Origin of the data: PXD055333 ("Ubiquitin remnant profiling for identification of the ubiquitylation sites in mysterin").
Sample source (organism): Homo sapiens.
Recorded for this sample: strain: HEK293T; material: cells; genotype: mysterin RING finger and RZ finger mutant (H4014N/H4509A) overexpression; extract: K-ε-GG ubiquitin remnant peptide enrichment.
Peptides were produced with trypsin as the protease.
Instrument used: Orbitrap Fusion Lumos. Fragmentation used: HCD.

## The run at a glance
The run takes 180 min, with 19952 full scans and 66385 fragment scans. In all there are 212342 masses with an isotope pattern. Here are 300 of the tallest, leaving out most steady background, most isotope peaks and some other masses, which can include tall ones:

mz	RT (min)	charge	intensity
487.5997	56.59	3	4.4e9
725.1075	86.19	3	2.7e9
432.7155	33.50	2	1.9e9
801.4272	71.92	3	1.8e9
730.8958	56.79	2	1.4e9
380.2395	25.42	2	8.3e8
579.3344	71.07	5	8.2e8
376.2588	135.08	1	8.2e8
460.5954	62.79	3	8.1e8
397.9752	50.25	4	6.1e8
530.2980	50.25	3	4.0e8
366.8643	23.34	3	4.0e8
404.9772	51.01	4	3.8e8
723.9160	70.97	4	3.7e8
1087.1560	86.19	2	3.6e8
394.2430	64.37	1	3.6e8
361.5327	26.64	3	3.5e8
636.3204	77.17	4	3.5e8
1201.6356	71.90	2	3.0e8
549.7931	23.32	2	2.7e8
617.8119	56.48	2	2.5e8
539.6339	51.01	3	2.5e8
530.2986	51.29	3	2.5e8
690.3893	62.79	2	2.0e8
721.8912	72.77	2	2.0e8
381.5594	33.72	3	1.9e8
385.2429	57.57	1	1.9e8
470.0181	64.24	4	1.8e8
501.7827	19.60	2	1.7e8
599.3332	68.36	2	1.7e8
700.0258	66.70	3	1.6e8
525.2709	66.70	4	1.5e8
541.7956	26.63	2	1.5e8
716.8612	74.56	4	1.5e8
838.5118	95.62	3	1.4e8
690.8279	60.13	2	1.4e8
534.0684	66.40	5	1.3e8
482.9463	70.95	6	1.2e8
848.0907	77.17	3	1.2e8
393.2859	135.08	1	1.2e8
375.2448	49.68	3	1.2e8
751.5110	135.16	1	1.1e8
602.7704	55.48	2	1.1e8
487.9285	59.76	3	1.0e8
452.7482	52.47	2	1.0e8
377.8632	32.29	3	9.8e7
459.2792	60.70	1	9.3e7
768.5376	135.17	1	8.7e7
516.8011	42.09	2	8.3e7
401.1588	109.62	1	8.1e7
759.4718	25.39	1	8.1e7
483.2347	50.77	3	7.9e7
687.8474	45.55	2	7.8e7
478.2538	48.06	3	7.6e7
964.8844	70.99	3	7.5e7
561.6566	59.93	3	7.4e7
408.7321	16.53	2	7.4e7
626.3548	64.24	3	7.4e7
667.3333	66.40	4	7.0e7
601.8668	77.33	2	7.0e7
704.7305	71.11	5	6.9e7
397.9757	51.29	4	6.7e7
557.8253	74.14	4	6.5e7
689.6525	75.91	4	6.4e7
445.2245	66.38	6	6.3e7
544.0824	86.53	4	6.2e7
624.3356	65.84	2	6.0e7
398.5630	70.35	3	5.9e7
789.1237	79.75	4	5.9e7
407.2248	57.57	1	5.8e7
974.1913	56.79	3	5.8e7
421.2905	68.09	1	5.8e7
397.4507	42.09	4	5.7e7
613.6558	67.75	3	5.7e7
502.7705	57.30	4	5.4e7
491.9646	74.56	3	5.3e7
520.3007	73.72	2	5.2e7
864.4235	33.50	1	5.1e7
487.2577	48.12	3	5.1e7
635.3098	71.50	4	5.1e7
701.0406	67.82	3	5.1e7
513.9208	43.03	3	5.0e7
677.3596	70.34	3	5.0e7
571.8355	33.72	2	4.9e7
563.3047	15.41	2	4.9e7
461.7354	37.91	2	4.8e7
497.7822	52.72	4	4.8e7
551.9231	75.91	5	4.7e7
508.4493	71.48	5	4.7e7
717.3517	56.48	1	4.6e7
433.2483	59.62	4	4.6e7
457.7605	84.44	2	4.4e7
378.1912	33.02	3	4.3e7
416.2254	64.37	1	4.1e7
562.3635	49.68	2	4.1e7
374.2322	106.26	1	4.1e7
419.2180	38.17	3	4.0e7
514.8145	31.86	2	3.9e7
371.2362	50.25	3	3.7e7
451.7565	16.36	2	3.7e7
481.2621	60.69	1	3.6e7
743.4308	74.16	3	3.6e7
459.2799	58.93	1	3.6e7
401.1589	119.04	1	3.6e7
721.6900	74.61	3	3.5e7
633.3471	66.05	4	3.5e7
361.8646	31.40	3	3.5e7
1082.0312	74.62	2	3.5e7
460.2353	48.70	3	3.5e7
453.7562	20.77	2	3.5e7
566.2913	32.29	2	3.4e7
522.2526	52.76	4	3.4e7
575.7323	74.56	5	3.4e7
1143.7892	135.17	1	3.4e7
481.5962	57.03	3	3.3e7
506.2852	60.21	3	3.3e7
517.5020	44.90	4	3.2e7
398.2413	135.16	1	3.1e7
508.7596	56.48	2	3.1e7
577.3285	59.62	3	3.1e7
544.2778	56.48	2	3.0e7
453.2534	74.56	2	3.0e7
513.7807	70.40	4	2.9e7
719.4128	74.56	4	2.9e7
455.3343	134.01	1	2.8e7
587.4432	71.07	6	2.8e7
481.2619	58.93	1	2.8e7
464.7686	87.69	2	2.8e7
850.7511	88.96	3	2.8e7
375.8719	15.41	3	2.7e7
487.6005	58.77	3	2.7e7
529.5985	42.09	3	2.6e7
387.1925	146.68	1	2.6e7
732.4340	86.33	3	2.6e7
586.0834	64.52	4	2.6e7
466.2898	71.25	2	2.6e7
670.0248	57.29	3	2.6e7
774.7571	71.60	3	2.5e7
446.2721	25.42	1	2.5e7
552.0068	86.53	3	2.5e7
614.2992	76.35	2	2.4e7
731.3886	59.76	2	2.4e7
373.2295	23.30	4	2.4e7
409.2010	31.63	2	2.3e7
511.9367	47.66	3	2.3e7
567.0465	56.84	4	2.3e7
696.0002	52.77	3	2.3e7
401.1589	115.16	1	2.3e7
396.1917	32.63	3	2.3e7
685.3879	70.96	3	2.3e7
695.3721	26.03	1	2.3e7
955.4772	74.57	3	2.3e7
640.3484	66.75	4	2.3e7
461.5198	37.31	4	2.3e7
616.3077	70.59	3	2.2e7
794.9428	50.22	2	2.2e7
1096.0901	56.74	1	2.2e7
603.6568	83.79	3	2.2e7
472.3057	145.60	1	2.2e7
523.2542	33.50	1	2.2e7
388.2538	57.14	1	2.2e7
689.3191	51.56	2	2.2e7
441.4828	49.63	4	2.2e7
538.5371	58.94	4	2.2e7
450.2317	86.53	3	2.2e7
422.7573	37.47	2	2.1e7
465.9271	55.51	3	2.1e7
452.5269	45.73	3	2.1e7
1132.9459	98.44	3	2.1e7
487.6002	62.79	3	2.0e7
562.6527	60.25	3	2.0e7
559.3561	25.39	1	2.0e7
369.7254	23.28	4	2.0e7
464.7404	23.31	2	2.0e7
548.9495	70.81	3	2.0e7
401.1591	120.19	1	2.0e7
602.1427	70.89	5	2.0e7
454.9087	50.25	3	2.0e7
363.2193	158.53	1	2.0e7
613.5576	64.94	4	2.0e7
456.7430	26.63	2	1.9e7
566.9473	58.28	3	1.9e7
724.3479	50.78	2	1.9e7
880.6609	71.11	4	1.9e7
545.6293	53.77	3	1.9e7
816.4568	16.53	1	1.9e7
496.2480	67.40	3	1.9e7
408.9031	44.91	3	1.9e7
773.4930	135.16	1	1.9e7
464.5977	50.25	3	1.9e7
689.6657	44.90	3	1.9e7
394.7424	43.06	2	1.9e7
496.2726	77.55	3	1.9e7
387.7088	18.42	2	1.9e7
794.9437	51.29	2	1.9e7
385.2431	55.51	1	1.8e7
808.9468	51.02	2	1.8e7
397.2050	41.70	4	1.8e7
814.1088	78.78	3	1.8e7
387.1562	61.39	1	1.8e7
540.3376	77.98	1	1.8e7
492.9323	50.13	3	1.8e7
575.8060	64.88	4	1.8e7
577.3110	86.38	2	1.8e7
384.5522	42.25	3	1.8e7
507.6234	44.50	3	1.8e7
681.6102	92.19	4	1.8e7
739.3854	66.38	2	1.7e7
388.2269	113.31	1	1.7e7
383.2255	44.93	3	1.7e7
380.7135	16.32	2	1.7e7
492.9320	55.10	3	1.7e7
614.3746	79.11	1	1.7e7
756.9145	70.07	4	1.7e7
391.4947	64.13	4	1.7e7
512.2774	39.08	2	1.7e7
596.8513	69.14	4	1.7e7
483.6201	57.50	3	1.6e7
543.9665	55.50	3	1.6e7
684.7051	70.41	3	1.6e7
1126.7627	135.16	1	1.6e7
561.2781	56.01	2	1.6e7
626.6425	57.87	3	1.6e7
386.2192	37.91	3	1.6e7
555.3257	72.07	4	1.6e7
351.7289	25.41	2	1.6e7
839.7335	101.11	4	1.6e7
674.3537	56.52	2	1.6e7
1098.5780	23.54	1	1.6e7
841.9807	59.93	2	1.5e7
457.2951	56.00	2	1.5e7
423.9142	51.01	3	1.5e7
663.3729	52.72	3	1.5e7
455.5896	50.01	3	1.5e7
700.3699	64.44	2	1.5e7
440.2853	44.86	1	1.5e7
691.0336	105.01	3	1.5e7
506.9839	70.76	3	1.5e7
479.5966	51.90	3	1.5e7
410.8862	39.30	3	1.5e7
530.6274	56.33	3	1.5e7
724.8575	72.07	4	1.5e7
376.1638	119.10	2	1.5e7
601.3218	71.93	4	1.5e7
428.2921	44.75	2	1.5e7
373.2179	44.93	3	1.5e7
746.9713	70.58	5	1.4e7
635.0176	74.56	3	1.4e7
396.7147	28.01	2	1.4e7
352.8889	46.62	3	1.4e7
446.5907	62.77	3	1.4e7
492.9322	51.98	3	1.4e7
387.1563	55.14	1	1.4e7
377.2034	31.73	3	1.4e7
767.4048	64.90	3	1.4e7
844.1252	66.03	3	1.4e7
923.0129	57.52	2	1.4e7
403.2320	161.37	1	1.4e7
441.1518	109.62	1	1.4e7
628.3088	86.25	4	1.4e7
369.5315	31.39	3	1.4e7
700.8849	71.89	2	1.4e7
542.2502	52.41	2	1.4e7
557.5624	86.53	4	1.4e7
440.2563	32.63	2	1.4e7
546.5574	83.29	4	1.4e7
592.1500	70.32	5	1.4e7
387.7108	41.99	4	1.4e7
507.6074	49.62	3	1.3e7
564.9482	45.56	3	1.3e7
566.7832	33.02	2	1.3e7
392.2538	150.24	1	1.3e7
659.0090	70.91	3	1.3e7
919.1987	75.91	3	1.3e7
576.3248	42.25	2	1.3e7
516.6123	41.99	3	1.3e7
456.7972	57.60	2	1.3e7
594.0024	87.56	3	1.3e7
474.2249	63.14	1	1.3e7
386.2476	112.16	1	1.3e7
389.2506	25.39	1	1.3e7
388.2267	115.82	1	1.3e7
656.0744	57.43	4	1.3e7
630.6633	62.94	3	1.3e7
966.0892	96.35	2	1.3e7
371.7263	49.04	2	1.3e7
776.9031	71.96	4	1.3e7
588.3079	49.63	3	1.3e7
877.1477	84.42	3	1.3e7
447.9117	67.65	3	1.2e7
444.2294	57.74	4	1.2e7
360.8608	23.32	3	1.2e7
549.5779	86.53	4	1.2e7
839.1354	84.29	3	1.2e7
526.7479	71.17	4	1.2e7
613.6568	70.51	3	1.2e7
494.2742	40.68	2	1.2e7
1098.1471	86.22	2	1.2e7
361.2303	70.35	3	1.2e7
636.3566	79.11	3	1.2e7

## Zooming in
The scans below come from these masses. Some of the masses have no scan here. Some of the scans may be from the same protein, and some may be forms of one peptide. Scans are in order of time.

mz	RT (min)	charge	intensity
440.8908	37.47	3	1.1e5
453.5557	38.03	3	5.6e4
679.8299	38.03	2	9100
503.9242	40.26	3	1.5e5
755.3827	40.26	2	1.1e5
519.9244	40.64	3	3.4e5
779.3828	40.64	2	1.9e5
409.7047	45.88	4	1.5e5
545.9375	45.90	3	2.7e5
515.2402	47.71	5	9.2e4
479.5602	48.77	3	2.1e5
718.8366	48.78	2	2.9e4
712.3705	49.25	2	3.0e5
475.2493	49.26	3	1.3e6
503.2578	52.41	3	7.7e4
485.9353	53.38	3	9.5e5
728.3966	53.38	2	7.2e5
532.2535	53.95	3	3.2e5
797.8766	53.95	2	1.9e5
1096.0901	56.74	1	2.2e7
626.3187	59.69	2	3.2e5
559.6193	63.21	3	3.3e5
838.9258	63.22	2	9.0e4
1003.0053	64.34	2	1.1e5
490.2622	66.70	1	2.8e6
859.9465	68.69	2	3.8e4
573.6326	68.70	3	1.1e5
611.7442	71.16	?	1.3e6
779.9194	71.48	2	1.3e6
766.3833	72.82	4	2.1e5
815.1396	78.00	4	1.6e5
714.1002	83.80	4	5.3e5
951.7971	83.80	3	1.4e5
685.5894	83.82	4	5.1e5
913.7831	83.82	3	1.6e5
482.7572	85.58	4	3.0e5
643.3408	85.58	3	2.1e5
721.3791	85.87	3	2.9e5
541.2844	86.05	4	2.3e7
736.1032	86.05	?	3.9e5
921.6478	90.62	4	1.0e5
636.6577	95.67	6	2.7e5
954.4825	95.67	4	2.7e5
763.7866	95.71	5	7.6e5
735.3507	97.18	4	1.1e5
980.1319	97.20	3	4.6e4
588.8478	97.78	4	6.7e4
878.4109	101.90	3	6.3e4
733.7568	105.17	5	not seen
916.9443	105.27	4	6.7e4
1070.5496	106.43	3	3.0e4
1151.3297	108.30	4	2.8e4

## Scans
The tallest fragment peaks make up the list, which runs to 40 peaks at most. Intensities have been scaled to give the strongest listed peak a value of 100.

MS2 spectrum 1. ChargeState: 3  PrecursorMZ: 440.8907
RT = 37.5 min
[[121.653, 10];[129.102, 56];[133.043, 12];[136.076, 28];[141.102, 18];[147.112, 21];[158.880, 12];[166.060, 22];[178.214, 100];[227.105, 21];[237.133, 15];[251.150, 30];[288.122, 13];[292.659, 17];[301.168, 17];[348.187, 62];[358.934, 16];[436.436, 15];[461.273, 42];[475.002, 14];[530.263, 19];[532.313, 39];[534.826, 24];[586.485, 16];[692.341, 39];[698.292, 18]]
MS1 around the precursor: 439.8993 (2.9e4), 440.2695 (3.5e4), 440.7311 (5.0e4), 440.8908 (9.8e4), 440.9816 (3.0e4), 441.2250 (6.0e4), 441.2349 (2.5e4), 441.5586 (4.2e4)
Suggested sequence: TGEK[+114.0429]VC[+57.0215]ALGGSK - 99%
Source protein: WD repeat-containing protein 1 (WDR1, O75083)
Labelled peaks:
- y1-18, 129.102
- immonium C(cam), 133.043
- y1, 147.112
- b3, 288.122
- y4, 348.187
- y5, 461.273
- b4, 530.263
- y6, 532.313
- y7, 692.341

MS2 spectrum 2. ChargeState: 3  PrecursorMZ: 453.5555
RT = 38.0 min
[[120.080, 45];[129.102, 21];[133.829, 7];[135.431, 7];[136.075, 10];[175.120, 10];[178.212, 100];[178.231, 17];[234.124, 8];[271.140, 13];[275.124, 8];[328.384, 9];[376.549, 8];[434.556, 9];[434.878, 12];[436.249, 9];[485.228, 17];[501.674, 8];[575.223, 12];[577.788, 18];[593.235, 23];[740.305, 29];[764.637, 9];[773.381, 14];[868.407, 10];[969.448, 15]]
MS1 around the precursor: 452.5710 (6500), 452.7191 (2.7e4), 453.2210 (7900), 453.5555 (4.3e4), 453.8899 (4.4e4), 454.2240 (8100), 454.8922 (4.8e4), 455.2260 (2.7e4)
Suggested sequence: FK[+114.0429]TKFEEC[+57.0215]R - 99%
Source protein: Ran-specific GTPase-activating protein (RANBP1, P43487)
Labelled peaks:
- immonium F, 120.080
- y1, 175.120
- y7^2, 485.228
- y4-18, 575.223
- y4, 593.235
- y5, 740.305
- y6, 868.407
- y7, 969.448

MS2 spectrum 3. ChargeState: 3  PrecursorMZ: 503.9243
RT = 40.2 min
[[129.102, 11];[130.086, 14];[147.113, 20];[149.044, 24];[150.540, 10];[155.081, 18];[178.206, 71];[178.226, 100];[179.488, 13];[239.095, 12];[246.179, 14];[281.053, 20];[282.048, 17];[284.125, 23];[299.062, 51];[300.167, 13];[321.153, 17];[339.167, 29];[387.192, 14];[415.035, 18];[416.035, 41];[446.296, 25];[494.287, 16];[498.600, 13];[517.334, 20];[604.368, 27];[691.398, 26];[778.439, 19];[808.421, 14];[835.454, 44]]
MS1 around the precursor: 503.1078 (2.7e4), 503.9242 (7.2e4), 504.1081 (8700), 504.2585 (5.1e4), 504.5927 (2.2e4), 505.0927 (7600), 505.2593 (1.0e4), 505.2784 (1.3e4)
Suggested sequence: EATMK[+114.0429]GSSSASIVK - 99%
Source protein: Desmoglein-2 (DSG2, Q14126)
Labelled peaks:
- y1-18, 129.102
- y1-17, 130.086
- y1, 147.113
- y2, 246.179
- b3-18, 284.125
- y4, 446.296
- y5, 517.334
- y6, 604.368
- y7, 691.398
- y8, 778.439
- y9, 835.454

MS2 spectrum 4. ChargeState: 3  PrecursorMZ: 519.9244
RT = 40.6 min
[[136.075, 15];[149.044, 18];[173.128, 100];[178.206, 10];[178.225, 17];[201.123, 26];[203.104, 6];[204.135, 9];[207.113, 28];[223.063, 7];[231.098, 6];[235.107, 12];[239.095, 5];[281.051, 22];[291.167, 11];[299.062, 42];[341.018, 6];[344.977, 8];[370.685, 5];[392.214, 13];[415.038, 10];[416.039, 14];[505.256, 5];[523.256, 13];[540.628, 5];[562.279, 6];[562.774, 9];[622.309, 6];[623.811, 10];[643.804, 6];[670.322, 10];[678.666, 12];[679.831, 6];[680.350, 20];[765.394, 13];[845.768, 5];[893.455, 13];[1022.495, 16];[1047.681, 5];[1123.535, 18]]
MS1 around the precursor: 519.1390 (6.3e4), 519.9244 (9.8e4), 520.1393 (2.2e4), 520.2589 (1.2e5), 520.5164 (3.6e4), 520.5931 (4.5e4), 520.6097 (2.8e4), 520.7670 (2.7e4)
Suggested sequence: TVAYTEQK[+114.0429]MTSGK - 99%
Source protein: Protein disulfide-isomerase A3 (PDIA3, P30101)
Labelled peaks:
- immonium Y, 136.075
- a2, 173.128
- b2, 201.123
- internal-TE-28, 203.104
- y2, 204.135
- internal-AY-28, 207.113
- internal-TE, 231.098
- internal-AY, 235.107
- y3, 291.167
- y4, 392.214
- y5, 523.256
- y9^2, 562.279
- y10^2, 643.804
- y11-18^2, 670.322
- y6, 765.394
- y7, 893.455
- y8, 1022.495
- y9, 1123.535

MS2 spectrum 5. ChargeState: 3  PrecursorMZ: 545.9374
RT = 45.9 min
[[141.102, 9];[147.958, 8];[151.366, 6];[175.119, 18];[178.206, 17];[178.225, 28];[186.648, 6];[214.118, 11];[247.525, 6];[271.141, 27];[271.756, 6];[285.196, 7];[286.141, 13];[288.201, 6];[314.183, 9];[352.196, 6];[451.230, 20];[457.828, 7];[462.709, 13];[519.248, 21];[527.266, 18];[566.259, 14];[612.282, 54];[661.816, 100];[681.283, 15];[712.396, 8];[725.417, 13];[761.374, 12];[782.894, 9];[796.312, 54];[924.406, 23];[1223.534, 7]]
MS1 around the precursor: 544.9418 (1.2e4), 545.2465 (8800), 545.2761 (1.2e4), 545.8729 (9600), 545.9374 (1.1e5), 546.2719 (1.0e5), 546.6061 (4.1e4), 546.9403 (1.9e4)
Suggested sequence: AK[+114.0429]VGELKDDDFER - 99%
Source protein: Dual specificity mitogen-activated protein kinase kinase 2 (MAP2K2, P36507)
Labelled peaks:
- y1, 175.119
- internal-VGE, 286.141
- b2, 314.183
- y3, 451.230
- y7^2, 462.709
- y8^2, 519.248
- b9-17^2, 527.266
- y4, 566.259
- y10^2, 612.282
- y11^2, 661.816
- y5, 681.283
- b6, 712.396
- y12^2, 782.894
- y6, 796.312
- y7, 924.406

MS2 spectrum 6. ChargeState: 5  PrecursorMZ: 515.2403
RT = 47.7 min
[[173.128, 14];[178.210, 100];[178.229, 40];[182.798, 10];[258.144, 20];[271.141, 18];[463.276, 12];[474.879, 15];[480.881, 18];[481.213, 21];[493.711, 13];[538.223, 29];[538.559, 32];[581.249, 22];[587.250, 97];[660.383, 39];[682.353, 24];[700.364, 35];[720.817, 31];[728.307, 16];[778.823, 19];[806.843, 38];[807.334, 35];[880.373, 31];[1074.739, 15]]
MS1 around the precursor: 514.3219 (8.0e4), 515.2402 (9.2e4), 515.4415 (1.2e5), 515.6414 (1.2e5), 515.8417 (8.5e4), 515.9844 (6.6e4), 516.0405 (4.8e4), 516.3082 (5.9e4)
Suggested sequence: LK[+114.0429]EQSIFGDHRDEEEETHMK - 60%
Source protein: Drebrin (DBN1, Q16643), if the peptide is right
Labelled peaks:
- y11^3, 480.881
- y11^3 13C, 481.213
- y13^3, 538.223
- y13^3 13C, 538.559
- y14^3, 587.250
- b5-18, 682.353
- b5, 700.364
- y11^2, 720.817
- y13^2, 806.843
- y14^2, 880.373

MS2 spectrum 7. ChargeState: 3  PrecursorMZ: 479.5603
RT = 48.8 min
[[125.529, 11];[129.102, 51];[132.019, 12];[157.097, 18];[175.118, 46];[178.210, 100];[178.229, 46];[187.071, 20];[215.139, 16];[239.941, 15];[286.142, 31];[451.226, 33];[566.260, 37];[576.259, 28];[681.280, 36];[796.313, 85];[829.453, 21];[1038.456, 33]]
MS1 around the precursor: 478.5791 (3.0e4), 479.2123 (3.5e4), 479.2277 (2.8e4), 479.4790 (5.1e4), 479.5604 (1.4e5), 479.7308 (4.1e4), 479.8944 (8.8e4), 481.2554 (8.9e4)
Relative to scan 5, this peptide measures about 199.13 Da lighter. Shared peaks include scan 5's y1, y3, y4, y5 and y6.
Suggested sequence: VGELK[+114.0429]DDDFER - 99%
Source protein: Dual specificity mitogen-activated protein kinase kinase 2 (MAP2K2, P36507)
Labelled peaks:
- a2, 129.102
- b2, 157.097
- y1, 175.118
- internal-GE, 187.071
- b3, 286.142
- y3, 451.226
- y4, 566.260
- y8^2, 576.259
- y5, 681.280
- y6, 796.313
- y7, 1038.456

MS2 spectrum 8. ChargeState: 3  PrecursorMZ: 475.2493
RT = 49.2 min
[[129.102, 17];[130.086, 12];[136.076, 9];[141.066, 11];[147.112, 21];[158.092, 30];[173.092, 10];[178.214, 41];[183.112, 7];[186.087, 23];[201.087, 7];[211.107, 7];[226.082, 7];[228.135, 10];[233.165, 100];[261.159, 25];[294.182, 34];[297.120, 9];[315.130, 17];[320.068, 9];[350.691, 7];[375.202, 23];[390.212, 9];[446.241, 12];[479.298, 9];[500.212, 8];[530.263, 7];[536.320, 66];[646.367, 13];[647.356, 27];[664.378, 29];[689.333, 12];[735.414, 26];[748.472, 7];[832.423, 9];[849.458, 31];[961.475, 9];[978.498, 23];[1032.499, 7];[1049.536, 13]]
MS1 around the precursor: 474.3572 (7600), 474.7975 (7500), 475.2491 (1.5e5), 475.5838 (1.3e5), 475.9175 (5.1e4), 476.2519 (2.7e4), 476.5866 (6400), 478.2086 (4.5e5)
Suggested sequence: FLNAENAQK[+114.0429]FK - 99%
Source protein: Ran-specific GTPase-activating protein (RANBP1, P43487)
Labelled peaks:
- y1-18, 129.102
- y1-17, 130.086
- y1, 147.112
- internal-NA-28, 158.092
- internal-AE-28, 173.092
- internal-NA, 186.087
- internal-AE, 201.087
- internal-LN, 228.135
- a2, 233.165
- b2, 261.159
- y2, 294.182
- internal-NAE-18, 297.120
- internal-NAE, 315.130
- b3, 375.202
- internal-K[+114.0429]F, 390.212
- b4, 446.241
- y3, 536.320
- y4-18, 646.367
- y4-17, 647.356
- y4, 664.378
- b6, 689.333
- y5, 735.414
- y6-17, 832.423
- y6, 849.458
- y7-17, 961.475
- y7, 978.498
- y8-17, 1032.499
- y8, 1049.536

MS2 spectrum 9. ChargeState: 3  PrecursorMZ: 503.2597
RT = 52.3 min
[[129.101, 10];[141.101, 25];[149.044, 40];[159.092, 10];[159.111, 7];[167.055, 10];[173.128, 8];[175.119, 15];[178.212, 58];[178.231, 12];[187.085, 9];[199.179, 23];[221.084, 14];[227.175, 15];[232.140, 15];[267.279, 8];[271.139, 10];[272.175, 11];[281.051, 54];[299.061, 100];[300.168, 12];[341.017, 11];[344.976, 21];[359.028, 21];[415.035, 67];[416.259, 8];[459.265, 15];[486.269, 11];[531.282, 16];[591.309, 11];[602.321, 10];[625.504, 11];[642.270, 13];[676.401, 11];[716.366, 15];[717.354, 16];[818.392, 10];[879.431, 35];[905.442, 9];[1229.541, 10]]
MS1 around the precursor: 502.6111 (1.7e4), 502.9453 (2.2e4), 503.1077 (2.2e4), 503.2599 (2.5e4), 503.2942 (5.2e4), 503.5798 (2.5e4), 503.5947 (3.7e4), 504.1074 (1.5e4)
Suggested sequence: LWSK[+114.0429]YNADQIR - 99%
Source protein: Ubiquitin-protein ligase E3A (UBE3A, Q05086)
Labelled peaks:
- immonium W, 159.092
- y1, 175.119
- a2, 272.175
- b2, 300.168
- y3, 416.259
- y4, 531.282
- y5, 602.321
- y6, 716.366
- y7, 879.431

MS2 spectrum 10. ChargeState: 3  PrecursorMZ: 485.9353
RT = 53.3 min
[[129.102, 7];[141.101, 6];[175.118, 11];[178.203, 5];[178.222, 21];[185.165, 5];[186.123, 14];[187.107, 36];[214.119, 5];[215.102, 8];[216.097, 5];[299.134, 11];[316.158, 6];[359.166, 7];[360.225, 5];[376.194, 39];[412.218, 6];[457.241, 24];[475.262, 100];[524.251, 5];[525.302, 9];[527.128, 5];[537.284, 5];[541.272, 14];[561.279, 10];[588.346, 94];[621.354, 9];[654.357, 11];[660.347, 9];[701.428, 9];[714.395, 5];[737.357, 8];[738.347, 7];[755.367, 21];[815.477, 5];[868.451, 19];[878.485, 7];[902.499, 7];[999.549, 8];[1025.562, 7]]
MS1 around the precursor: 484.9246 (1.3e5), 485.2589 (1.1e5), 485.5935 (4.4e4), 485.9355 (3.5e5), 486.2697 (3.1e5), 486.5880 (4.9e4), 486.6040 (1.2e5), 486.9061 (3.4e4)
Suggested sequence: DVK[+114.0429]PSNILVNSR - 99%
Source protein: Dual specificity mitogen-activated protein kinase kinase 2 (MAP2K2, P36507) (or a close relative)
Labelled peaks:
- y1, 175.118
- internal-VN-28, 186.123
- a2, 187.107
- internal-VN, 214.119
- b2, 215.102
- internal-PSN, 299.134
- y3-17, 359.166
- y3, 376.194
- internal-PSNI, 412.218
- b3, 457.241
- y4, 475.262
- internal-PSNIL, 525.302
- internal-K[+114.0429]PSN, 541.272
- y5, 588.346
- y10^2, 621.354
- y6, 701.428
- b6-18, 737.357
- b6-17, 738.347
- b6, 755.367
- y7, 815.477
- b7, 868.451
- y8, 902.499
- y9, 999.549

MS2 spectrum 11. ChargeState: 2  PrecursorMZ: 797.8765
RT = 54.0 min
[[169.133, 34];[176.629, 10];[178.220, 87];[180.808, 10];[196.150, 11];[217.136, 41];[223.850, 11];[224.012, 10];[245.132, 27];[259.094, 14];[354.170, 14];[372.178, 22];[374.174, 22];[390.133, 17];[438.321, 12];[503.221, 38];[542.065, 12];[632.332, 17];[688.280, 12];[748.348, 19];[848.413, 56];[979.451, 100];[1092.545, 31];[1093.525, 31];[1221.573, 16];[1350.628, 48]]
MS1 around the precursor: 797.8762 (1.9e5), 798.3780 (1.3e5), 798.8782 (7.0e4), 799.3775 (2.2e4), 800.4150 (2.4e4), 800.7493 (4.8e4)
Suggested sequence: LMEEIMSEK[+114.0429]ENK - 85%; else LMEEIMSEKENK[+114.0429] - 10%
The fragments leave the site open.
Source protein: Probable ATP-dependent RNA helicase DDX5 (DDX5, P17844)
Labelled peaks (top candidate):
- a2, 217.136
- b2, 245.132
- internal-EE, 259.094
- internal-EEI, 372.178
- b3, 374.174
- internal-MEE, 390.133
- b4, 503.221
- y4, 632.332
- y6, 848.413
- y7, 979.451
- y8, 1092.545
- y9, 1221.573
- y10, 1350.628

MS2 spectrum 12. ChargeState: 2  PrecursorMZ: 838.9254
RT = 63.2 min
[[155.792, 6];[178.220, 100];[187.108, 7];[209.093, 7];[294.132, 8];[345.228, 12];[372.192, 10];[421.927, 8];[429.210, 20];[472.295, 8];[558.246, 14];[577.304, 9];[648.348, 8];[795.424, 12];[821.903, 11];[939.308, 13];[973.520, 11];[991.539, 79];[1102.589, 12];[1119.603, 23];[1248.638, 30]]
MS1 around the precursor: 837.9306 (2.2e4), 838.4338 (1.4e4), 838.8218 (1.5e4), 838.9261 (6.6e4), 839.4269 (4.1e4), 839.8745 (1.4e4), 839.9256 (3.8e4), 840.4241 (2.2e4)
Suggested sequence: GEK[+114.0429]EQPVFAMTGLR - 99%
Source protein: Acylglycerol kinase, mitochondrial (AGK, Q53H12)
Labelled peaks:
- y3, 345.228
- b3, 429.210
- b4, 558.246
- y5, 577.304
- y6, 648.348
- y7, 795.424
- y9-18, 973.520
- y9, 991.539
- y10-17, 1102.589
- y10, 1119.603
- y11, 1248.638

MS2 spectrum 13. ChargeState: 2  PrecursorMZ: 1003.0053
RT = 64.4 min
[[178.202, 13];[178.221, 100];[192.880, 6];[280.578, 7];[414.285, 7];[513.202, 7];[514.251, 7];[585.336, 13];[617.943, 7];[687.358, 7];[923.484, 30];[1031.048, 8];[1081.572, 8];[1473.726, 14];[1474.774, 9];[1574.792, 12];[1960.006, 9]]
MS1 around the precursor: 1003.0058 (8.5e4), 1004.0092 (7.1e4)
Suggested sequence: STK[+114.0429]TGTAYTFFTPNNIK - 90%
Source protein: Probable ATP-dependent RNA helicase DDX5 (DDX5, P17844)
Labelled peaks:
- y5, 585.336
- y9, 1081.572
- y13, 1473.726
- y14, 1574.792

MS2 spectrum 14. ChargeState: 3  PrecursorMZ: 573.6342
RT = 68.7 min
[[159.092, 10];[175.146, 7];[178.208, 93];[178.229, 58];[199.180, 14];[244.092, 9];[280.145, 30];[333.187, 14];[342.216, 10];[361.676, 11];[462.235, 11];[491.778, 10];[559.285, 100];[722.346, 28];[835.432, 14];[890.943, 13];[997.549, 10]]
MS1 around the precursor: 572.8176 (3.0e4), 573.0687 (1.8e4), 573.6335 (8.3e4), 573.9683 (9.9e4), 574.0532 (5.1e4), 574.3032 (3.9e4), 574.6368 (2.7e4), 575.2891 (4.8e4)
Suggested sequence: ENLK[+114.0429]VWIYPEGTR - 99%
Source protein: 1-acyl-sn-glycerol-3-phosphate acyltransferase beta (AGPAT2, O15120)
Labelled peaks:
- immonium W, 159.092
- b2, 244.092
- y5^2, 280.145
- y3, 333.187
- internal-K[+114.0429]V, 342.216
- y6^2, 361.676
- y4, 462.235
- y5, 559.285
- y6, 722.346
- y7, 835.432
- b7, 997.549

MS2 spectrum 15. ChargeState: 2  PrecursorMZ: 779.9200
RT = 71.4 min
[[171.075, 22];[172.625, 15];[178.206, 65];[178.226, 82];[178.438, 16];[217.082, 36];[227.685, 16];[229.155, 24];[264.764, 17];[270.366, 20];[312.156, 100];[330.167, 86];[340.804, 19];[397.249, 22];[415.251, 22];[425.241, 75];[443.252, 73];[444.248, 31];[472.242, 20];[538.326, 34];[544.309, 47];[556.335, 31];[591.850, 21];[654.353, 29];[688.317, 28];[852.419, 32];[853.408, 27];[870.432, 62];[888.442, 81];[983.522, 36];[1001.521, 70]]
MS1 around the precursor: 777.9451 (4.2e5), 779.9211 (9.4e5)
Suggested sequence: ESLLLSEQK[+114.0429]TSLP - 90%
Source protein: CD320 antigen (CD320, Q9NPF0)
Labelled peaks:
- b2, 217.082
- y2, 229.155
- b3-18, 312.156
- b3, 330.167
- b4-18, 425.241
- b4, 443.252
- b5-18, 538.326
- internal-K[+114.0429]TSL, 544.309
- b5, 556.335

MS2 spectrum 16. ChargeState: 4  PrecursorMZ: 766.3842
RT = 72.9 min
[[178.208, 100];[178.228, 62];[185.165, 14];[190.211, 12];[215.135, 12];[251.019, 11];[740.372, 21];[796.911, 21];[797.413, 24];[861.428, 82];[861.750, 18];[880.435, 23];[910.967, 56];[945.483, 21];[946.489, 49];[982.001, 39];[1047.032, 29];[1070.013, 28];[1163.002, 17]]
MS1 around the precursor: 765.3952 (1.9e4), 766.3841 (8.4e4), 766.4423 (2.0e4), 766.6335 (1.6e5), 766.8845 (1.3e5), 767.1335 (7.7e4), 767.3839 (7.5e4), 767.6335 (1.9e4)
Suggested sequence: TQK[+114.0429]EIEQEAAVELSQLRDPQHDLDR - 90%
Source protein: Cytochrome b-c1 complex subunit Rieske, mitochondrial (UQCRFS1, P47985)
Labelled peaks:
- y12^2, 740.372
- y13^2, 796.911
- y13^2 13C, 797.413
- y14^2, 861.428
- y7, 880.435
- y15^2, 910.967
- y16^2, 946.489
- y17^2, 982.001

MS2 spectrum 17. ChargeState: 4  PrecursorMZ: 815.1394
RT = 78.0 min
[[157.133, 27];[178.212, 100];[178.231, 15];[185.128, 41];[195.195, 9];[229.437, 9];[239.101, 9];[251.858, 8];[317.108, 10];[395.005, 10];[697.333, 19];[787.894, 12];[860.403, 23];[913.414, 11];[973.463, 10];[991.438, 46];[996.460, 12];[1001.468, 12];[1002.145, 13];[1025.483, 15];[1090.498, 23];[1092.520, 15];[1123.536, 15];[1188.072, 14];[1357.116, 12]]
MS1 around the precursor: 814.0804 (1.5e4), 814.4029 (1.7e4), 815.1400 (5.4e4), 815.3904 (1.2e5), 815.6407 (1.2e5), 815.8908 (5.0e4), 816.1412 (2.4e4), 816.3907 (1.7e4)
Suggested sequence: LAASGEGGLQELSGHFENQK[+114.0429]VMYGFC[+57.0215]SVK - 60%
Source protein: Drebrin (DBN1, Q16643), if the peptide is right
Labelled peaks:
- a2, 157.133
- b2, 185.128
- y6, 697.333
- y7, 860.403
- y8, 991.438
- b11-17, 996.460
- y26^3, 1001.468
- y9, 1090.498

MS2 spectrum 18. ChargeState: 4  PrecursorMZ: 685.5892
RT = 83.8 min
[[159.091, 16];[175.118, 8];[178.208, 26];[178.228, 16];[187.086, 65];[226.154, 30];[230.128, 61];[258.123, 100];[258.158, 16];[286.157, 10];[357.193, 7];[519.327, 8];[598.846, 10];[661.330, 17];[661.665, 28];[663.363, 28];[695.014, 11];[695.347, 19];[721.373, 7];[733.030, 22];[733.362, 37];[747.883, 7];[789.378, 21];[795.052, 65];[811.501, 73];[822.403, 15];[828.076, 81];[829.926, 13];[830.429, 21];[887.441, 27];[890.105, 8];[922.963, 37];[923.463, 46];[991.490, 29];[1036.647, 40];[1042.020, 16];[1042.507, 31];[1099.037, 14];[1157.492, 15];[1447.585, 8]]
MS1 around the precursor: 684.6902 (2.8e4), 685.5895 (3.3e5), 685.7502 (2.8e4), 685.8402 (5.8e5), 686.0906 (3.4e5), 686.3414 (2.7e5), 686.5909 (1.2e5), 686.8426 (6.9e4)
Suggested sequence: AWVWNTHADFADEC[+57.0215]PKPELLAIR - 99%
Source protein: Ran-specific GTPase-activating protein (RANBP1, P43487)
Labelled peaks:
- immonium W, 159.091
- y1, 175.118
- internal-PK, 226.154
- a2, 230.128
- b2, 258.123
- b3, 357.193
- y10^2, 598.846
- y17^3, 661.330
- y17^3 13C, 661.665
- y11^2, 663.363
- y18^3, 695.014
- y18^3 13C, 695.347
- y19^3, 733.030
- y19^3 13C, 733.362
- y13-17^2, 747.883
- y20^3, 795.052
- y7, 811.501
- y21^3, 828.076
- y14^2, 829.926
- y14^2 13C, 830.429
- y15^2, 887.441
- y22^3, 890.105
- y16^2, 922.963
- y16^2 13C, 923.463
- y17^2, 991.490
- y9, 1036.647
- y18^2, 1042.020
- y19^2, 1099.037

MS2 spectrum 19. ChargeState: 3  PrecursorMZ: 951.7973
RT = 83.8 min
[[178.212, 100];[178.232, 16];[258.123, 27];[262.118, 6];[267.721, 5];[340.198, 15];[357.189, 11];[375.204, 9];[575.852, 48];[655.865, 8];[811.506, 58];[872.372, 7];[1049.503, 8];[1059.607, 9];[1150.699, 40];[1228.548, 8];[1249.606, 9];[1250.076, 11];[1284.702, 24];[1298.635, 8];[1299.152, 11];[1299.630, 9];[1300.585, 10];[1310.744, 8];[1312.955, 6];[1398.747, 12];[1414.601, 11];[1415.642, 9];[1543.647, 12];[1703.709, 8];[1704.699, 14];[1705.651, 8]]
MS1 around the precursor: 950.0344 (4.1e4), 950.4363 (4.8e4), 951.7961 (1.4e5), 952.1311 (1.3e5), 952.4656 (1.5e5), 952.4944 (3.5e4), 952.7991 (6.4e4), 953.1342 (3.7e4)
Relative to scan 18, this peptide measures about 114.04 Da heavier. Recurring here: that scan's b2, b3 and y7. Moved by the same mass, divided by the ion's charge: that scan's y9 to 1150.699, y10^2 to 655.865.
Suggested sequence: AWVWNTHADFADEC[+57.0215]PK[+114.0429]PELLAIR - 90%
Source protein: Ran-specific GTPase-activating protein (RANBP1, P43487)
Labelled peaks:
- b2, 258.123
- internal-PK[+114.0429], 340.198
- b3, 357.189
- y9^2, 575.852
- y10^2, 655.865
- y7, 811.506
- y9, 1150.699
- b10, 1228.548
- y21^2, 1298.635
- y10, 1310.744
- b12, 1414.601
- b13, 1543.647
- b14, 1703.709
- b14 13C, 1704.699

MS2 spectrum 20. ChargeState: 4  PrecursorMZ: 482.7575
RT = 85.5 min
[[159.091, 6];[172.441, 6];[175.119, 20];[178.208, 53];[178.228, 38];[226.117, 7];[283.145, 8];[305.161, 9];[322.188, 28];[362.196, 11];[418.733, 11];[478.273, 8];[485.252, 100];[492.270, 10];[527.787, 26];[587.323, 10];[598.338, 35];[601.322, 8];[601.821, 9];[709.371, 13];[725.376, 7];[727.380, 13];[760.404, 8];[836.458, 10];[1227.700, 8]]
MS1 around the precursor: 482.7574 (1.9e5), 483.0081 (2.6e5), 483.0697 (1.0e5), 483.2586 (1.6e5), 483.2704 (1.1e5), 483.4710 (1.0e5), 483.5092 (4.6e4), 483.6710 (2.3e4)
Suggested sequence: NKIETHLFAFEIYFR - 99%
Source protein: N-alpha-acetyltransferase 15, NatA auxiliary subunit (NAA15, Q9BXJ9)
Labelled peaks:
- y1, 175.119
- b2-17, 226.117
- y2-17, 305.161
- y2, 322.188
- b6^2, 362.196
- b7^2, 418.733
- y3, 485.252
- b8^2, 492.270
- b9^2, 527.787
- y4, 598.338
- b10^2, 601.322
- b10^2 13C, 601.821
- y5-18, 709.371
- y5, 727.380
- b7, 836.458

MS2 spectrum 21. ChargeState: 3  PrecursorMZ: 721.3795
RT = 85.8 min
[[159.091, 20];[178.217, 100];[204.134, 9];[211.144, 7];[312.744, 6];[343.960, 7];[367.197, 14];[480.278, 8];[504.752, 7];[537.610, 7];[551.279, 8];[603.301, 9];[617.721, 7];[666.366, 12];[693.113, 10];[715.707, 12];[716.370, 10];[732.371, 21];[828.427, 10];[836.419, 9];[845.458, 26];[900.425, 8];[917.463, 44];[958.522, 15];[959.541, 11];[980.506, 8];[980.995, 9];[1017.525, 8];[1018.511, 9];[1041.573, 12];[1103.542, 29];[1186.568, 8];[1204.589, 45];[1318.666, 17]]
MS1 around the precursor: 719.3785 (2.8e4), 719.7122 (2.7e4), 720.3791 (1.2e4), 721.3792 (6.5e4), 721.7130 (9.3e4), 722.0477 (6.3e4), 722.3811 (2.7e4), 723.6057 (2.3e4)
Suggested sequence: KTTAGLC[+57.0215]LLTWGGHWLYGK - 99%
Source protein: Acylglycerol kinase, mitochondrial (AGK, Q53H12)
Labelled peaks:
- immonium W, 159.091
- y2, 204.134
- y3, 367.197
- y4, 480.278
- y5, 666.366
- prec-17^3, 715.707
- b7, 732.371
- b8-17, 828.427
- b8, 845.458
- y8, 917.463
- y18^2, 1017.525
- b10-18, 1041.573
- y9, 1103.542
- y10-18, 1186.568
- y10, 1204.589

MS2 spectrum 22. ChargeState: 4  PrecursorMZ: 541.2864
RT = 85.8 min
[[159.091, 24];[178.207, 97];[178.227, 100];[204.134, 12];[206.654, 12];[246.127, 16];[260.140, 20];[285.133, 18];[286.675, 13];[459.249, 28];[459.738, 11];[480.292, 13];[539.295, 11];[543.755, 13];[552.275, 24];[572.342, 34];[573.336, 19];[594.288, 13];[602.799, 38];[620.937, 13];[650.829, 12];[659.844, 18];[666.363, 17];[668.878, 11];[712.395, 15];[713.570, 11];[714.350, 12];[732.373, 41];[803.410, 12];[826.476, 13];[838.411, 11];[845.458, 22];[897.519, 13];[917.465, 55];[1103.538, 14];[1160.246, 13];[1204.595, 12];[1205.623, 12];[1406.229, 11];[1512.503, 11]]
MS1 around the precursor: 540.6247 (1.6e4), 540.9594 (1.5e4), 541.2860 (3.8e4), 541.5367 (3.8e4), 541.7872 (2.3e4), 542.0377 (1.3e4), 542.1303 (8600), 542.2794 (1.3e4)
The same neutral mass as scan 21, in a different charge state and at about the same time. Shared peaks include scan 21's b7, b8, y2, y5, y8, y9 and y10.
Suggested sequence: KTTAGLC[+57.0215]LLTWGGHWLYGK - 99%
Source protein: Acylglycerol kinase, mitochondrial (AGK, Q53H12)
Labelled peaks:
- immonium W, 159.091
- y2, 204.134
- b6^2, 286.675
- y9^2, 552.275
- b6, 572.342
- y10-17^2, 594.288
- y10^2, 602.799
- y11-17^2, 650.829
- y5, 666.363
- b7, 732.373
- b8, 845.458
- y8, 917.465
- y9, 1103.538
- y10, 1204.595

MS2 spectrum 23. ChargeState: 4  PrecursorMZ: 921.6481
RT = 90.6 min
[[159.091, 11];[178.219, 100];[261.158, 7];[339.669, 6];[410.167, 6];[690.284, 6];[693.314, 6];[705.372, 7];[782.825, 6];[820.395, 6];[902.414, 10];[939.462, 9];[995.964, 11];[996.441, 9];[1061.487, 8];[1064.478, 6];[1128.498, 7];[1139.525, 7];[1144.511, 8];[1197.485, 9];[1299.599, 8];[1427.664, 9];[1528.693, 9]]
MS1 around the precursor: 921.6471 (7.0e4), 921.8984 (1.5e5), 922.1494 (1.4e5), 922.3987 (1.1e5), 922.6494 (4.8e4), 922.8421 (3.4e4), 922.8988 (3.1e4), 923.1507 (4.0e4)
Suggested sequence: EGTSAVENLNEMQC[+57.0215]MWFQTEC[+57.0215]AQAYK[+114.0429]AMNK - 60%
Source protein: N-alpha-acetyltransferase 15, NatA auxiliary subunit (NAA15, Q9BXJ9), if the peptide is right
Labelled peaks:
- immonium W, 159.091
- y2, 261.158
- y5, 705.372
- y14^2, 902.414
- y7, 939.462
- b11, 1144.511
- y11, 1427.664
- y12, 1528.693

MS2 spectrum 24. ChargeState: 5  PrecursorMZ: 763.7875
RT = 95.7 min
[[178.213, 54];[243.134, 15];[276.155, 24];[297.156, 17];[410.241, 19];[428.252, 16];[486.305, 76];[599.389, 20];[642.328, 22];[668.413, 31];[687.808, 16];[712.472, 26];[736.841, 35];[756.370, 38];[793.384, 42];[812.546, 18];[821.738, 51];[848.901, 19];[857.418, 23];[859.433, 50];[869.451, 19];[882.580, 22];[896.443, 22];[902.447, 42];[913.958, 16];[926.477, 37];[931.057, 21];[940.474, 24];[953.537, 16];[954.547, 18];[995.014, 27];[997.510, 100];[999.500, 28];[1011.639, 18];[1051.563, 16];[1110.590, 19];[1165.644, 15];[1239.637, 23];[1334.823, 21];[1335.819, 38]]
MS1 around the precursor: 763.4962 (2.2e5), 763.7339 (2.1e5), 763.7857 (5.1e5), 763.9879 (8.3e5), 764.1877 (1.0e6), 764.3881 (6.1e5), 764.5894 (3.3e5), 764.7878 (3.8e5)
Suggested sequence: DYIHINIGALELSANHNILQIVDVC[+57.0215]HDVEKDEK - 90%
Source protein: Probable ATP-dependent RNA helicase DDX5 (DDX5, P17844)
Labelled peaks:
- internal-LE, 243.134
- y2, 276.155
- b5, 642.328
- y12^2, 736.841
- b6, 756.370
- y13^2, 793.384
- y21^3, 821.738
- y14-17^2, 848.901
- y14^2, 857.418
- y22^3, 859.433
- b7, 869.451
- y23^3, 902.447
- y15^2, 913.958
- b8, 926.477
- b18^2, 995.014
- b9, 997.510
- b19^2, 1051.563
- b10, 1110.590
- b11, 1239.637

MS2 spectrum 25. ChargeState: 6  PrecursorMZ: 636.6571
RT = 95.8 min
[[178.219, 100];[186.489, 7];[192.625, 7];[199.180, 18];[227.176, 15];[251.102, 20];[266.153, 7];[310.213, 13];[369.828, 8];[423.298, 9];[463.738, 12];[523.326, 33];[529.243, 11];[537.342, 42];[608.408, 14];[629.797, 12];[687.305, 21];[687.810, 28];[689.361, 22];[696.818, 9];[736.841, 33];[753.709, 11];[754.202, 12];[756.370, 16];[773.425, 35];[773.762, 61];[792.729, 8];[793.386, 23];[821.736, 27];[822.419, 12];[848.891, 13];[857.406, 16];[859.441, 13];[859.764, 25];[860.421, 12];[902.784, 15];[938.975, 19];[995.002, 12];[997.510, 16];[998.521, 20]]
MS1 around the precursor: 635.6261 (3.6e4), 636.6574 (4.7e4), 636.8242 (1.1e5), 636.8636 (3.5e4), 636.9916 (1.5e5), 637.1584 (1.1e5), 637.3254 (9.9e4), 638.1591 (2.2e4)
The same neutral mass as scan 24, in a different charge state and at about the same time. The peaks in common include that scan's b6, b9, b18^2, y12^2, y13^2, y14^2, y21^3 and y22^3.
Suggested sequence: DYIHINIGALELSANHNILQIVDVC[+57.0215]HDVEKDEK - 90%
Source protein: Probable ATP-dependent RNA helicase DDX5 (DDX5, P17844)
Labelled peaks:
- a2, 251.102
- b8^2, 463.738
- b4, 529.243
- y10^2, 629.797
- y11^2, 687.305
- y11^2 13C, 687.810
- y12^2, 736.841
- b6, 756.370
- y20^3, 792.729
- y13^2, 793.386
- y21^3, 821.736
- y14-17^2, 848.891
- y14^2, 857.406
- y22^3, 859.441
- b18^2, 995.002
- b9, 997.510
- b9 13C, 998.521

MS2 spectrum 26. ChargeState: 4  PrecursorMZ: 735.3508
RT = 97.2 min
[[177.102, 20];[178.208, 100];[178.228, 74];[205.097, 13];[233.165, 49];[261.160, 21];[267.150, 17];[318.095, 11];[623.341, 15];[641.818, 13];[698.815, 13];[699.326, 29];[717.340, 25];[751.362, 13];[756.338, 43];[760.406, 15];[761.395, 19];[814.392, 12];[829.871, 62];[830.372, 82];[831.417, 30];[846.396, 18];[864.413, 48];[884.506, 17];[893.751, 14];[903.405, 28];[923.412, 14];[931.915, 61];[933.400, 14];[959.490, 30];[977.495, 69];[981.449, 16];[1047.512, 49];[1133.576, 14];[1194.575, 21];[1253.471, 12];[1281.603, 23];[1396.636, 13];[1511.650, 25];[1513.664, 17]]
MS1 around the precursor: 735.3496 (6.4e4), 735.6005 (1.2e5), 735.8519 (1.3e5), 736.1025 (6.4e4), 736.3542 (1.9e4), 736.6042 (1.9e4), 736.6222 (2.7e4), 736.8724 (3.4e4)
Suggested sequence: FISDKDASIVGFFDDSFSEAHSEFLK - 99%
Source protein: Protein disulfide-isomerase A3 (PDIA3, P30101)
Labelled peaks:
- internal-GF-28, 177.102
- internal-GF, 205.097
- a2, 233.165
- b2, 261.160
- internal-DDS, 318.095
- y5, 623.341
- y12^2, 698.815
- y13^2, 756.338
- y6, 760.406
- y14^2, 829.871
- y14^2 13C, 830.372
- b8-18, 846.396
- b8, 864.413
- y15^2, 903.405
- y16-17^2, 923.412
- y16^2, 931.915
- b9-18, 959.490
- b9, 977.495
- y17^2, 981.449
- y9, 1047.512
- b11, 1133.576
- y10, 1194.575
- y11, 1281.603
- y12, 1396.636
- y13, 1511.650

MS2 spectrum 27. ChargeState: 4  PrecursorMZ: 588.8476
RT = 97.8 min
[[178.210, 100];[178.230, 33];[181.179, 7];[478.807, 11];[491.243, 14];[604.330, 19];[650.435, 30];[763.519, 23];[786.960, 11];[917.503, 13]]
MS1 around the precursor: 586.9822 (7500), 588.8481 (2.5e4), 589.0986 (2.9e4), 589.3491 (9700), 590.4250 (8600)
Suggested sequence: LRPLGLLVAMK[+114.0429]ESLLLSEQK - 60%
Source protein: CD320 antigen (CD320, Q9NPF0), if the peptide is right
Labelled peaks:
- y4, 491.243
- y5, 604.330
- b6, 650.435
- b7, 763.519

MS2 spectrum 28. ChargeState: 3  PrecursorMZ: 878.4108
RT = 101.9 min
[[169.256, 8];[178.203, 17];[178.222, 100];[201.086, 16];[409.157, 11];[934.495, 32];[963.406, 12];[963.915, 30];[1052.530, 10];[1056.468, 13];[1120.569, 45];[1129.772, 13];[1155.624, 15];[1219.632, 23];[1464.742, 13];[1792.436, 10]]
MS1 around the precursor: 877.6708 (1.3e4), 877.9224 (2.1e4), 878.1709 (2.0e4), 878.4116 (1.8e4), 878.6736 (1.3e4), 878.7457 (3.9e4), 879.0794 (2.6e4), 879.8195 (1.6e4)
Suggested sequence: AELDEAYDVYNMVWSTVK[+114.0429]ETR - 90%
Source protein: Protein diaphanous homolog 3 (DIAPH3, Q9NSV4)
Labelled peaks:
- b2, 201.086
- y7, 934.495
- y8, 1120.569
- y9, 1219.632
- y11, 1464.742

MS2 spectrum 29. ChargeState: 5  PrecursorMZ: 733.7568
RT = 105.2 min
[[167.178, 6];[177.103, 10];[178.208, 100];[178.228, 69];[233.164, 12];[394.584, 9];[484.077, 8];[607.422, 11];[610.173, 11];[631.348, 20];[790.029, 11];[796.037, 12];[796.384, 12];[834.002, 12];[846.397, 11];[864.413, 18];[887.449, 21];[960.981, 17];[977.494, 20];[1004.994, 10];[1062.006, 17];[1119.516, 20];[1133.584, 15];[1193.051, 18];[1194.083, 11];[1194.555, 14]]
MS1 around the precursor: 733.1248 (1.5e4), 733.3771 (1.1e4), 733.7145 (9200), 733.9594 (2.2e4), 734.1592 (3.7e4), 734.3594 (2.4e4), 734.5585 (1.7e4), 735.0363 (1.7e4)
Compared with scan 26, the neutral mass is about 726.37 Da heavier. Shared peaks include scan 26's b8, b9 and b11. Moved by the same mass, divided by the ion's charge: that scan's y12^2 to 1062.006 (y18^2 here), y13^2 to 1119.516 (y19^2 here), y14^2 to 1193.051 (y20^2 here).
Suggested sequence: FISDKDASIVGFFDDSFSEAHSEFLK[+114.0429]AASNLR - 90%
Source protein: Protein disulfide-isomerase A3 (PDIA3, P30101)
Labelled peaks:
- a2, 233.164
- y6, 631.348
- b8-18, 846.397
- b8, 864.413
- y15^2, 887.449
- y16^2, 960.981
- b9, 977.494
- y18^2, 1062.006
- y19^2, 1119.516
- b11, 1133.584
- y20^2, 1193.051

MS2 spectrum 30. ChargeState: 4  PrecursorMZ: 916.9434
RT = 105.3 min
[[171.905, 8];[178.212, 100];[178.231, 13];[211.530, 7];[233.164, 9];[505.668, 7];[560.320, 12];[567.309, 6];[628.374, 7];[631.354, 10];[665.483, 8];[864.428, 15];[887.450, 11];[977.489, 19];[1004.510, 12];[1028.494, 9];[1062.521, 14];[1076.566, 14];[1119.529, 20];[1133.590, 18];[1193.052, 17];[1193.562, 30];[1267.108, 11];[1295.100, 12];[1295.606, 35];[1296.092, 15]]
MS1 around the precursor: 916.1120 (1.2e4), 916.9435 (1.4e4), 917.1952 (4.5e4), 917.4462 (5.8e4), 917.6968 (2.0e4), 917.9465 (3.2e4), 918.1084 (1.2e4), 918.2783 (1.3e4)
Same neutral mass as scan 29, at another charge and at about the same time. Recurring here: scan 29's b9, b11, y6, y15^2, y19^2 and y20^2.
Suggested sequence: FISDKDASIVGFFDDSFSEAHSEFLK[+114.0429]AASNLR - 90%
Source protein: Protein disulfide-isomerase A3 (PDIA3, P30101)
Labelled peaks:
- a2, 233.164
- y5, 560.320
- y6, 631.354
- y15^2, 887.450
- b9, 977.489
- y17^2, 1004.510
- b10, 1076.566
- y19^2, 1119.529
- b11, 1133.590
- y20^2, 1193.052
- y20^2 13C, 1193.562
- y22^2, 1295.100
- y22^2 13C, 1295.606

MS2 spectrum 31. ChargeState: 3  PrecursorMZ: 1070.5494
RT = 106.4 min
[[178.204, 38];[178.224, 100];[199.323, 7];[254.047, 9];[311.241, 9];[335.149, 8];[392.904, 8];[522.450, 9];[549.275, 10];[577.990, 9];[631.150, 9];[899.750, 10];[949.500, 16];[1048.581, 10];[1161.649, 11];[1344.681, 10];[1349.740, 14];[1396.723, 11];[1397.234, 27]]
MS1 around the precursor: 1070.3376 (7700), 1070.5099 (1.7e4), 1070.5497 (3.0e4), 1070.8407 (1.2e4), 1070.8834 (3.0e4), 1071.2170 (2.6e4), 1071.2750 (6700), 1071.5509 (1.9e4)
Suggested sequence: STTGAPSTTADSK[+114.0429]LSNQVSTIVSLLSTLC[+57.0215]R - 60%
Source protein: E3 ubiquitin-protein ligase HECTD1 (HECTD1, Q9ULT8), if the peptide is right
Labelled peaks:
- y2, 335.149
- y4, 549.275
- y8, 949.500
- y9, 1048.581
- y10, 1161.649
- y12, 1349.740
- y25^2, 1396.723
- y25^2 13C, 1397.234

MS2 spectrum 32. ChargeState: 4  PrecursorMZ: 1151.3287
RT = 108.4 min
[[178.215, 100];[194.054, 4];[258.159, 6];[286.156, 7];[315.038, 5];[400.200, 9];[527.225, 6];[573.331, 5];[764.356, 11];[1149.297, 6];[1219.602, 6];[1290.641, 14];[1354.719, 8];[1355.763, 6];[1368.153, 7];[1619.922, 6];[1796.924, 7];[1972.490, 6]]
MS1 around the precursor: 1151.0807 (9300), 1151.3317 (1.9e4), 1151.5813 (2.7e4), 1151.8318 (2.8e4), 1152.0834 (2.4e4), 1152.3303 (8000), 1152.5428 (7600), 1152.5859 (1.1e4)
Suggested sequence: WVNLPEESLLRPAYVVPWQDPWEPFYVAGGK[+114.0429]VPTFDER via the M+1 peak - 60%
Source protein: Beta-1,4-glucuronyltransferase 1 (B4GAT1, O43505), if the peptide is right
Labelled peaks:
- a2, 258.159
- b2, 286.156
- b3, 400.200
- internal-PWQD, 527.225
- y6, 764.356
- y10, 1219.602
- y11, 1290.641
- y22^2, 1368.153
- y15, 1796.924

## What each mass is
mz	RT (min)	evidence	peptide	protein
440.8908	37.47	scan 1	TGEK[+114.0429]VC[+57.0215]ALGGSK	WDR1
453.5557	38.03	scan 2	FK[+114.0429]TKFEEC[+57.0215]R	RANBP1
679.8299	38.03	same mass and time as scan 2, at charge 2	FK[+114.0429]TKFEEC[+57.0215]R	RANBP1
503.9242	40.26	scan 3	EATMK[+114.0429]GSSSASIVK	DSG2
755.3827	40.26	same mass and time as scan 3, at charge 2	EATMK[+114.0429]GSSSASIVK	DSG2
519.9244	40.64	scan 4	TVAYTEQK[+114.0429]MTSGK	PDIA3
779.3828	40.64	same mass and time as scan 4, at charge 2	TVAYTEQK[+114.0429]MTSGK	PDIA3
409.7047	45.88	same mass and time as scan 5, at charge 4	AK[+114.0429]VGELKDDDFER	MAP2K2
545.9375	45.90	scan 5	AK[+114.0429]VGELKDDDFER	MAP2K2
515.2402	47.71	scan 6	LK[+114.0429]EQSIFGDHRDEEEETHMK (uncertain)	DBN1, if the peptide is right
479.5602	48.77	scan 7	VGELK[+114.0429]DDDFER	MAP2K2
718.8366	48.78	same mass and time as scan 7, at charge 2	VGELK[+114.0429]DDDFER	MAP2K2
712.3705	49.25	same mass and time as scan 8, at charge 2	FLNAENAQK[+114.0429]FK	RANBP1
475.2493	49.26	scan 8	FLNAENAQK[+114.0429]FK	RANBP1
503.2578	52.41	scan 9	LWSK[+114.0429]YNADQIR	UBE3A
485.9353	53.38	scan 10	DVK[+114.0429]PSNILVNSR	MAP2K2 (or a close relative)
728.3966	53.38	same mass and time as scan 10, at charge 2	DVK[+114.0429]PSNILVNSR	MAP2K2 (or a close relative)
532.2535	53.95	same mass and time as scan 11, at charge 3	LMEEIMSEK[+114.0429]ENK (site uncertain)	DDX5
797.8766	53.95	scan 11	LMEEIMSEK[+114.0429]ENK (site uncertain)	DDX5
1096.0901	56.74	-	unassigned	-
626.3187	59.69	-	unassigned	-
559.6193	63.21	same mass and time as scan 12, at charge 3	GEK[+114.0429]EQPVFAMTGLR	AGK
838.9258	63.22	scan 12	GEK[+114.0429]EQPVFAMTGLR	AGK
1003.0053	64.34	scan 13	STK[+114.0429]TGTAYTFFTPNNIK	DDX5
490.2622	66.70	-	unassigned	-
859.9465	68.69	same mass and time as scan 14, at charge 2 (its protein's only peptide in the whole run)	ENLK[+114.0429]VWIYPEGTR	AGPAT2 (rests on one peptide)
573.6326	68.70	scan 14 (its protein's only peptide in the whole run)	ENLK[+114.0429]VWIYPEGTR	AGPAT2 (rests on one peptide)
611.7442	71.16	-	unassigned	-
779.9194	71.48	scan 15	ESLLLSEQK[+114.0429]TSLP	CD320
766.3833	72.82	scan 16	TQK[+114.0429]EIEQEAAVELSQLRDPQHDLDR	UQCRFS1
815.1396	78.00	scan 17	LAASGEGGLQELSGHFENQK[+114.0429]VMYGFC[+57.0215]SVK (uncertain)	DBN1, if the peptide is right
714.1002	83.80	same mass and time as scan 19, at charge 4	AWVWNTHADFADEC[+57.0215]PK[+114.0429]PELLAIR	RANBP1
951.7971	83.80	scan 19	AWVWNTHADFADEC[+57.0215]PK[+114.0429]PELLAIR	RANBP1
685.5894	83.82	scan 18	AWVWNTHADFADEC[+57.0215]PKPELLAIR	RANBP1
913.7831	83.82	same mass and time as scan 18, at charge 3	AWVWNTHADFADEC[+57.0215]PKPELLAIR	RANBP1
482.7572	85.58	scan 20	NKIETHLFAFEIYFR	NAA15
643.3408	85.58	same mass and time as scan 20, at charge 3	NKIETHLFAFEIYFR	NAA15
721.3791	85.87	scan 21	KTTAGLC[+57.0215]LLTWGGHWLYGK	AGK
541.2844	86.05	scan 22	KTTAGLC[+57.0215]LLTWGGHWLYGK	AGK
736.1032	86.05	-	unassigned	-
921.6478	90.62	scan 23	EGTSAVENLNEMQC[+57.0215]MWFQTEC[+57.0215]AQAYK[+114.0429]AMNK (uncertain)	NAA15, if the peptide is right
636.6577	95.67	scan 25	DYIHINIGALELSANHNILQIVDVC[+57.0215]HDVEKDEK	DDX5
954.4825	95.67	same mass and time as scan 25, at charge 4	DYIHINIGALELSANHNILQIVDVC[+57.0215]HDVEKDEK	DDX5
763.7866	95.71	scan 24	DYIHINIGALELSANHNILQIVDVC[+57.0215]HDVEKDEK	DDX5
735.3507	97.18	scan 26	FISDKDASIVGFFDDSFSEAHSEFLK	PDIA3
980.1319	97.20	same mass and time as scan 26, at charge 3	FISDKDASIVGFFDDSFSEAHSEFLK	PDIA3
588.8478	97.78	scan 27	LRPLGLLVAMK[+114.0429]ESLLLSEQK (uncertain)	CD320, if the peptide is right
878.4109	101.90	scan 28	AELDEAYDVYNMVWSTVK[+114.0429]ETR	DIAPH3
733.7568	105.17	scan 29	FISDKDASIVGFFDDSFSEAHSEFLK[+114.0429]AASNLR	PDIA3
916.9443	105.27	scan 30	FISDKDASIVGFFDDSFSEAHSEFLK[+114.0429]AASNLR	PDIA3
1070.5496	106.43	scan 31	STTGAPSTTADSK[+114.0429]LSNQVSTIVSLLSTLC[+57.0215]R (uncertain)	HECTD1, if the peptide is right
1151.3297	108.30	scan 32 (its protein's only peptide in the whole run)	WVNLPEESLLRPAYVVPWQDPWEPFYVAGGK[+114.0429]VPTFDER via the M+1 peak (uncertain)	B4GAT1, if the peptide is right (rests on one peptide)

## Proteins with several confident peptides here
- Scans 2, 8, 18 and 19: 3 peptides of Ran-specific GTPase-activating protein (RANBP1, P43487). These scans cover residues 119-159 of its 201 residues.
- Scans 4, 26, 29 and 30: 3 peptides of Protein disulfide-isomerase A3 (PDIA3, P30101). These scans cover residues 148-179 and 219-231 of its 505 residues.
- Scans 5, 7 and 10: 3 peptides of Dual specificity mitogen-activated protein kinase kinase 2 (MAP2K2, P36507). These scans cover residues 62-74 and 194-205 of its 400 residues. 1 of the peptides could also come from a close relative.
- Scans 11, 13, 24 and 25: 3 peptides of Probable ATP-dependent RNA helicase DDX5 (DDX5, P17844). These scans cover residues 296-328, 332-343 and 435-451 of its 614 residues.
- Scans 12, 21 and 22: 2 peptides of Acylglycerol kinase, mitochondrial (AGK, Q53H12). These scans cover residues 14-32 and 197-210 of its 422 residues.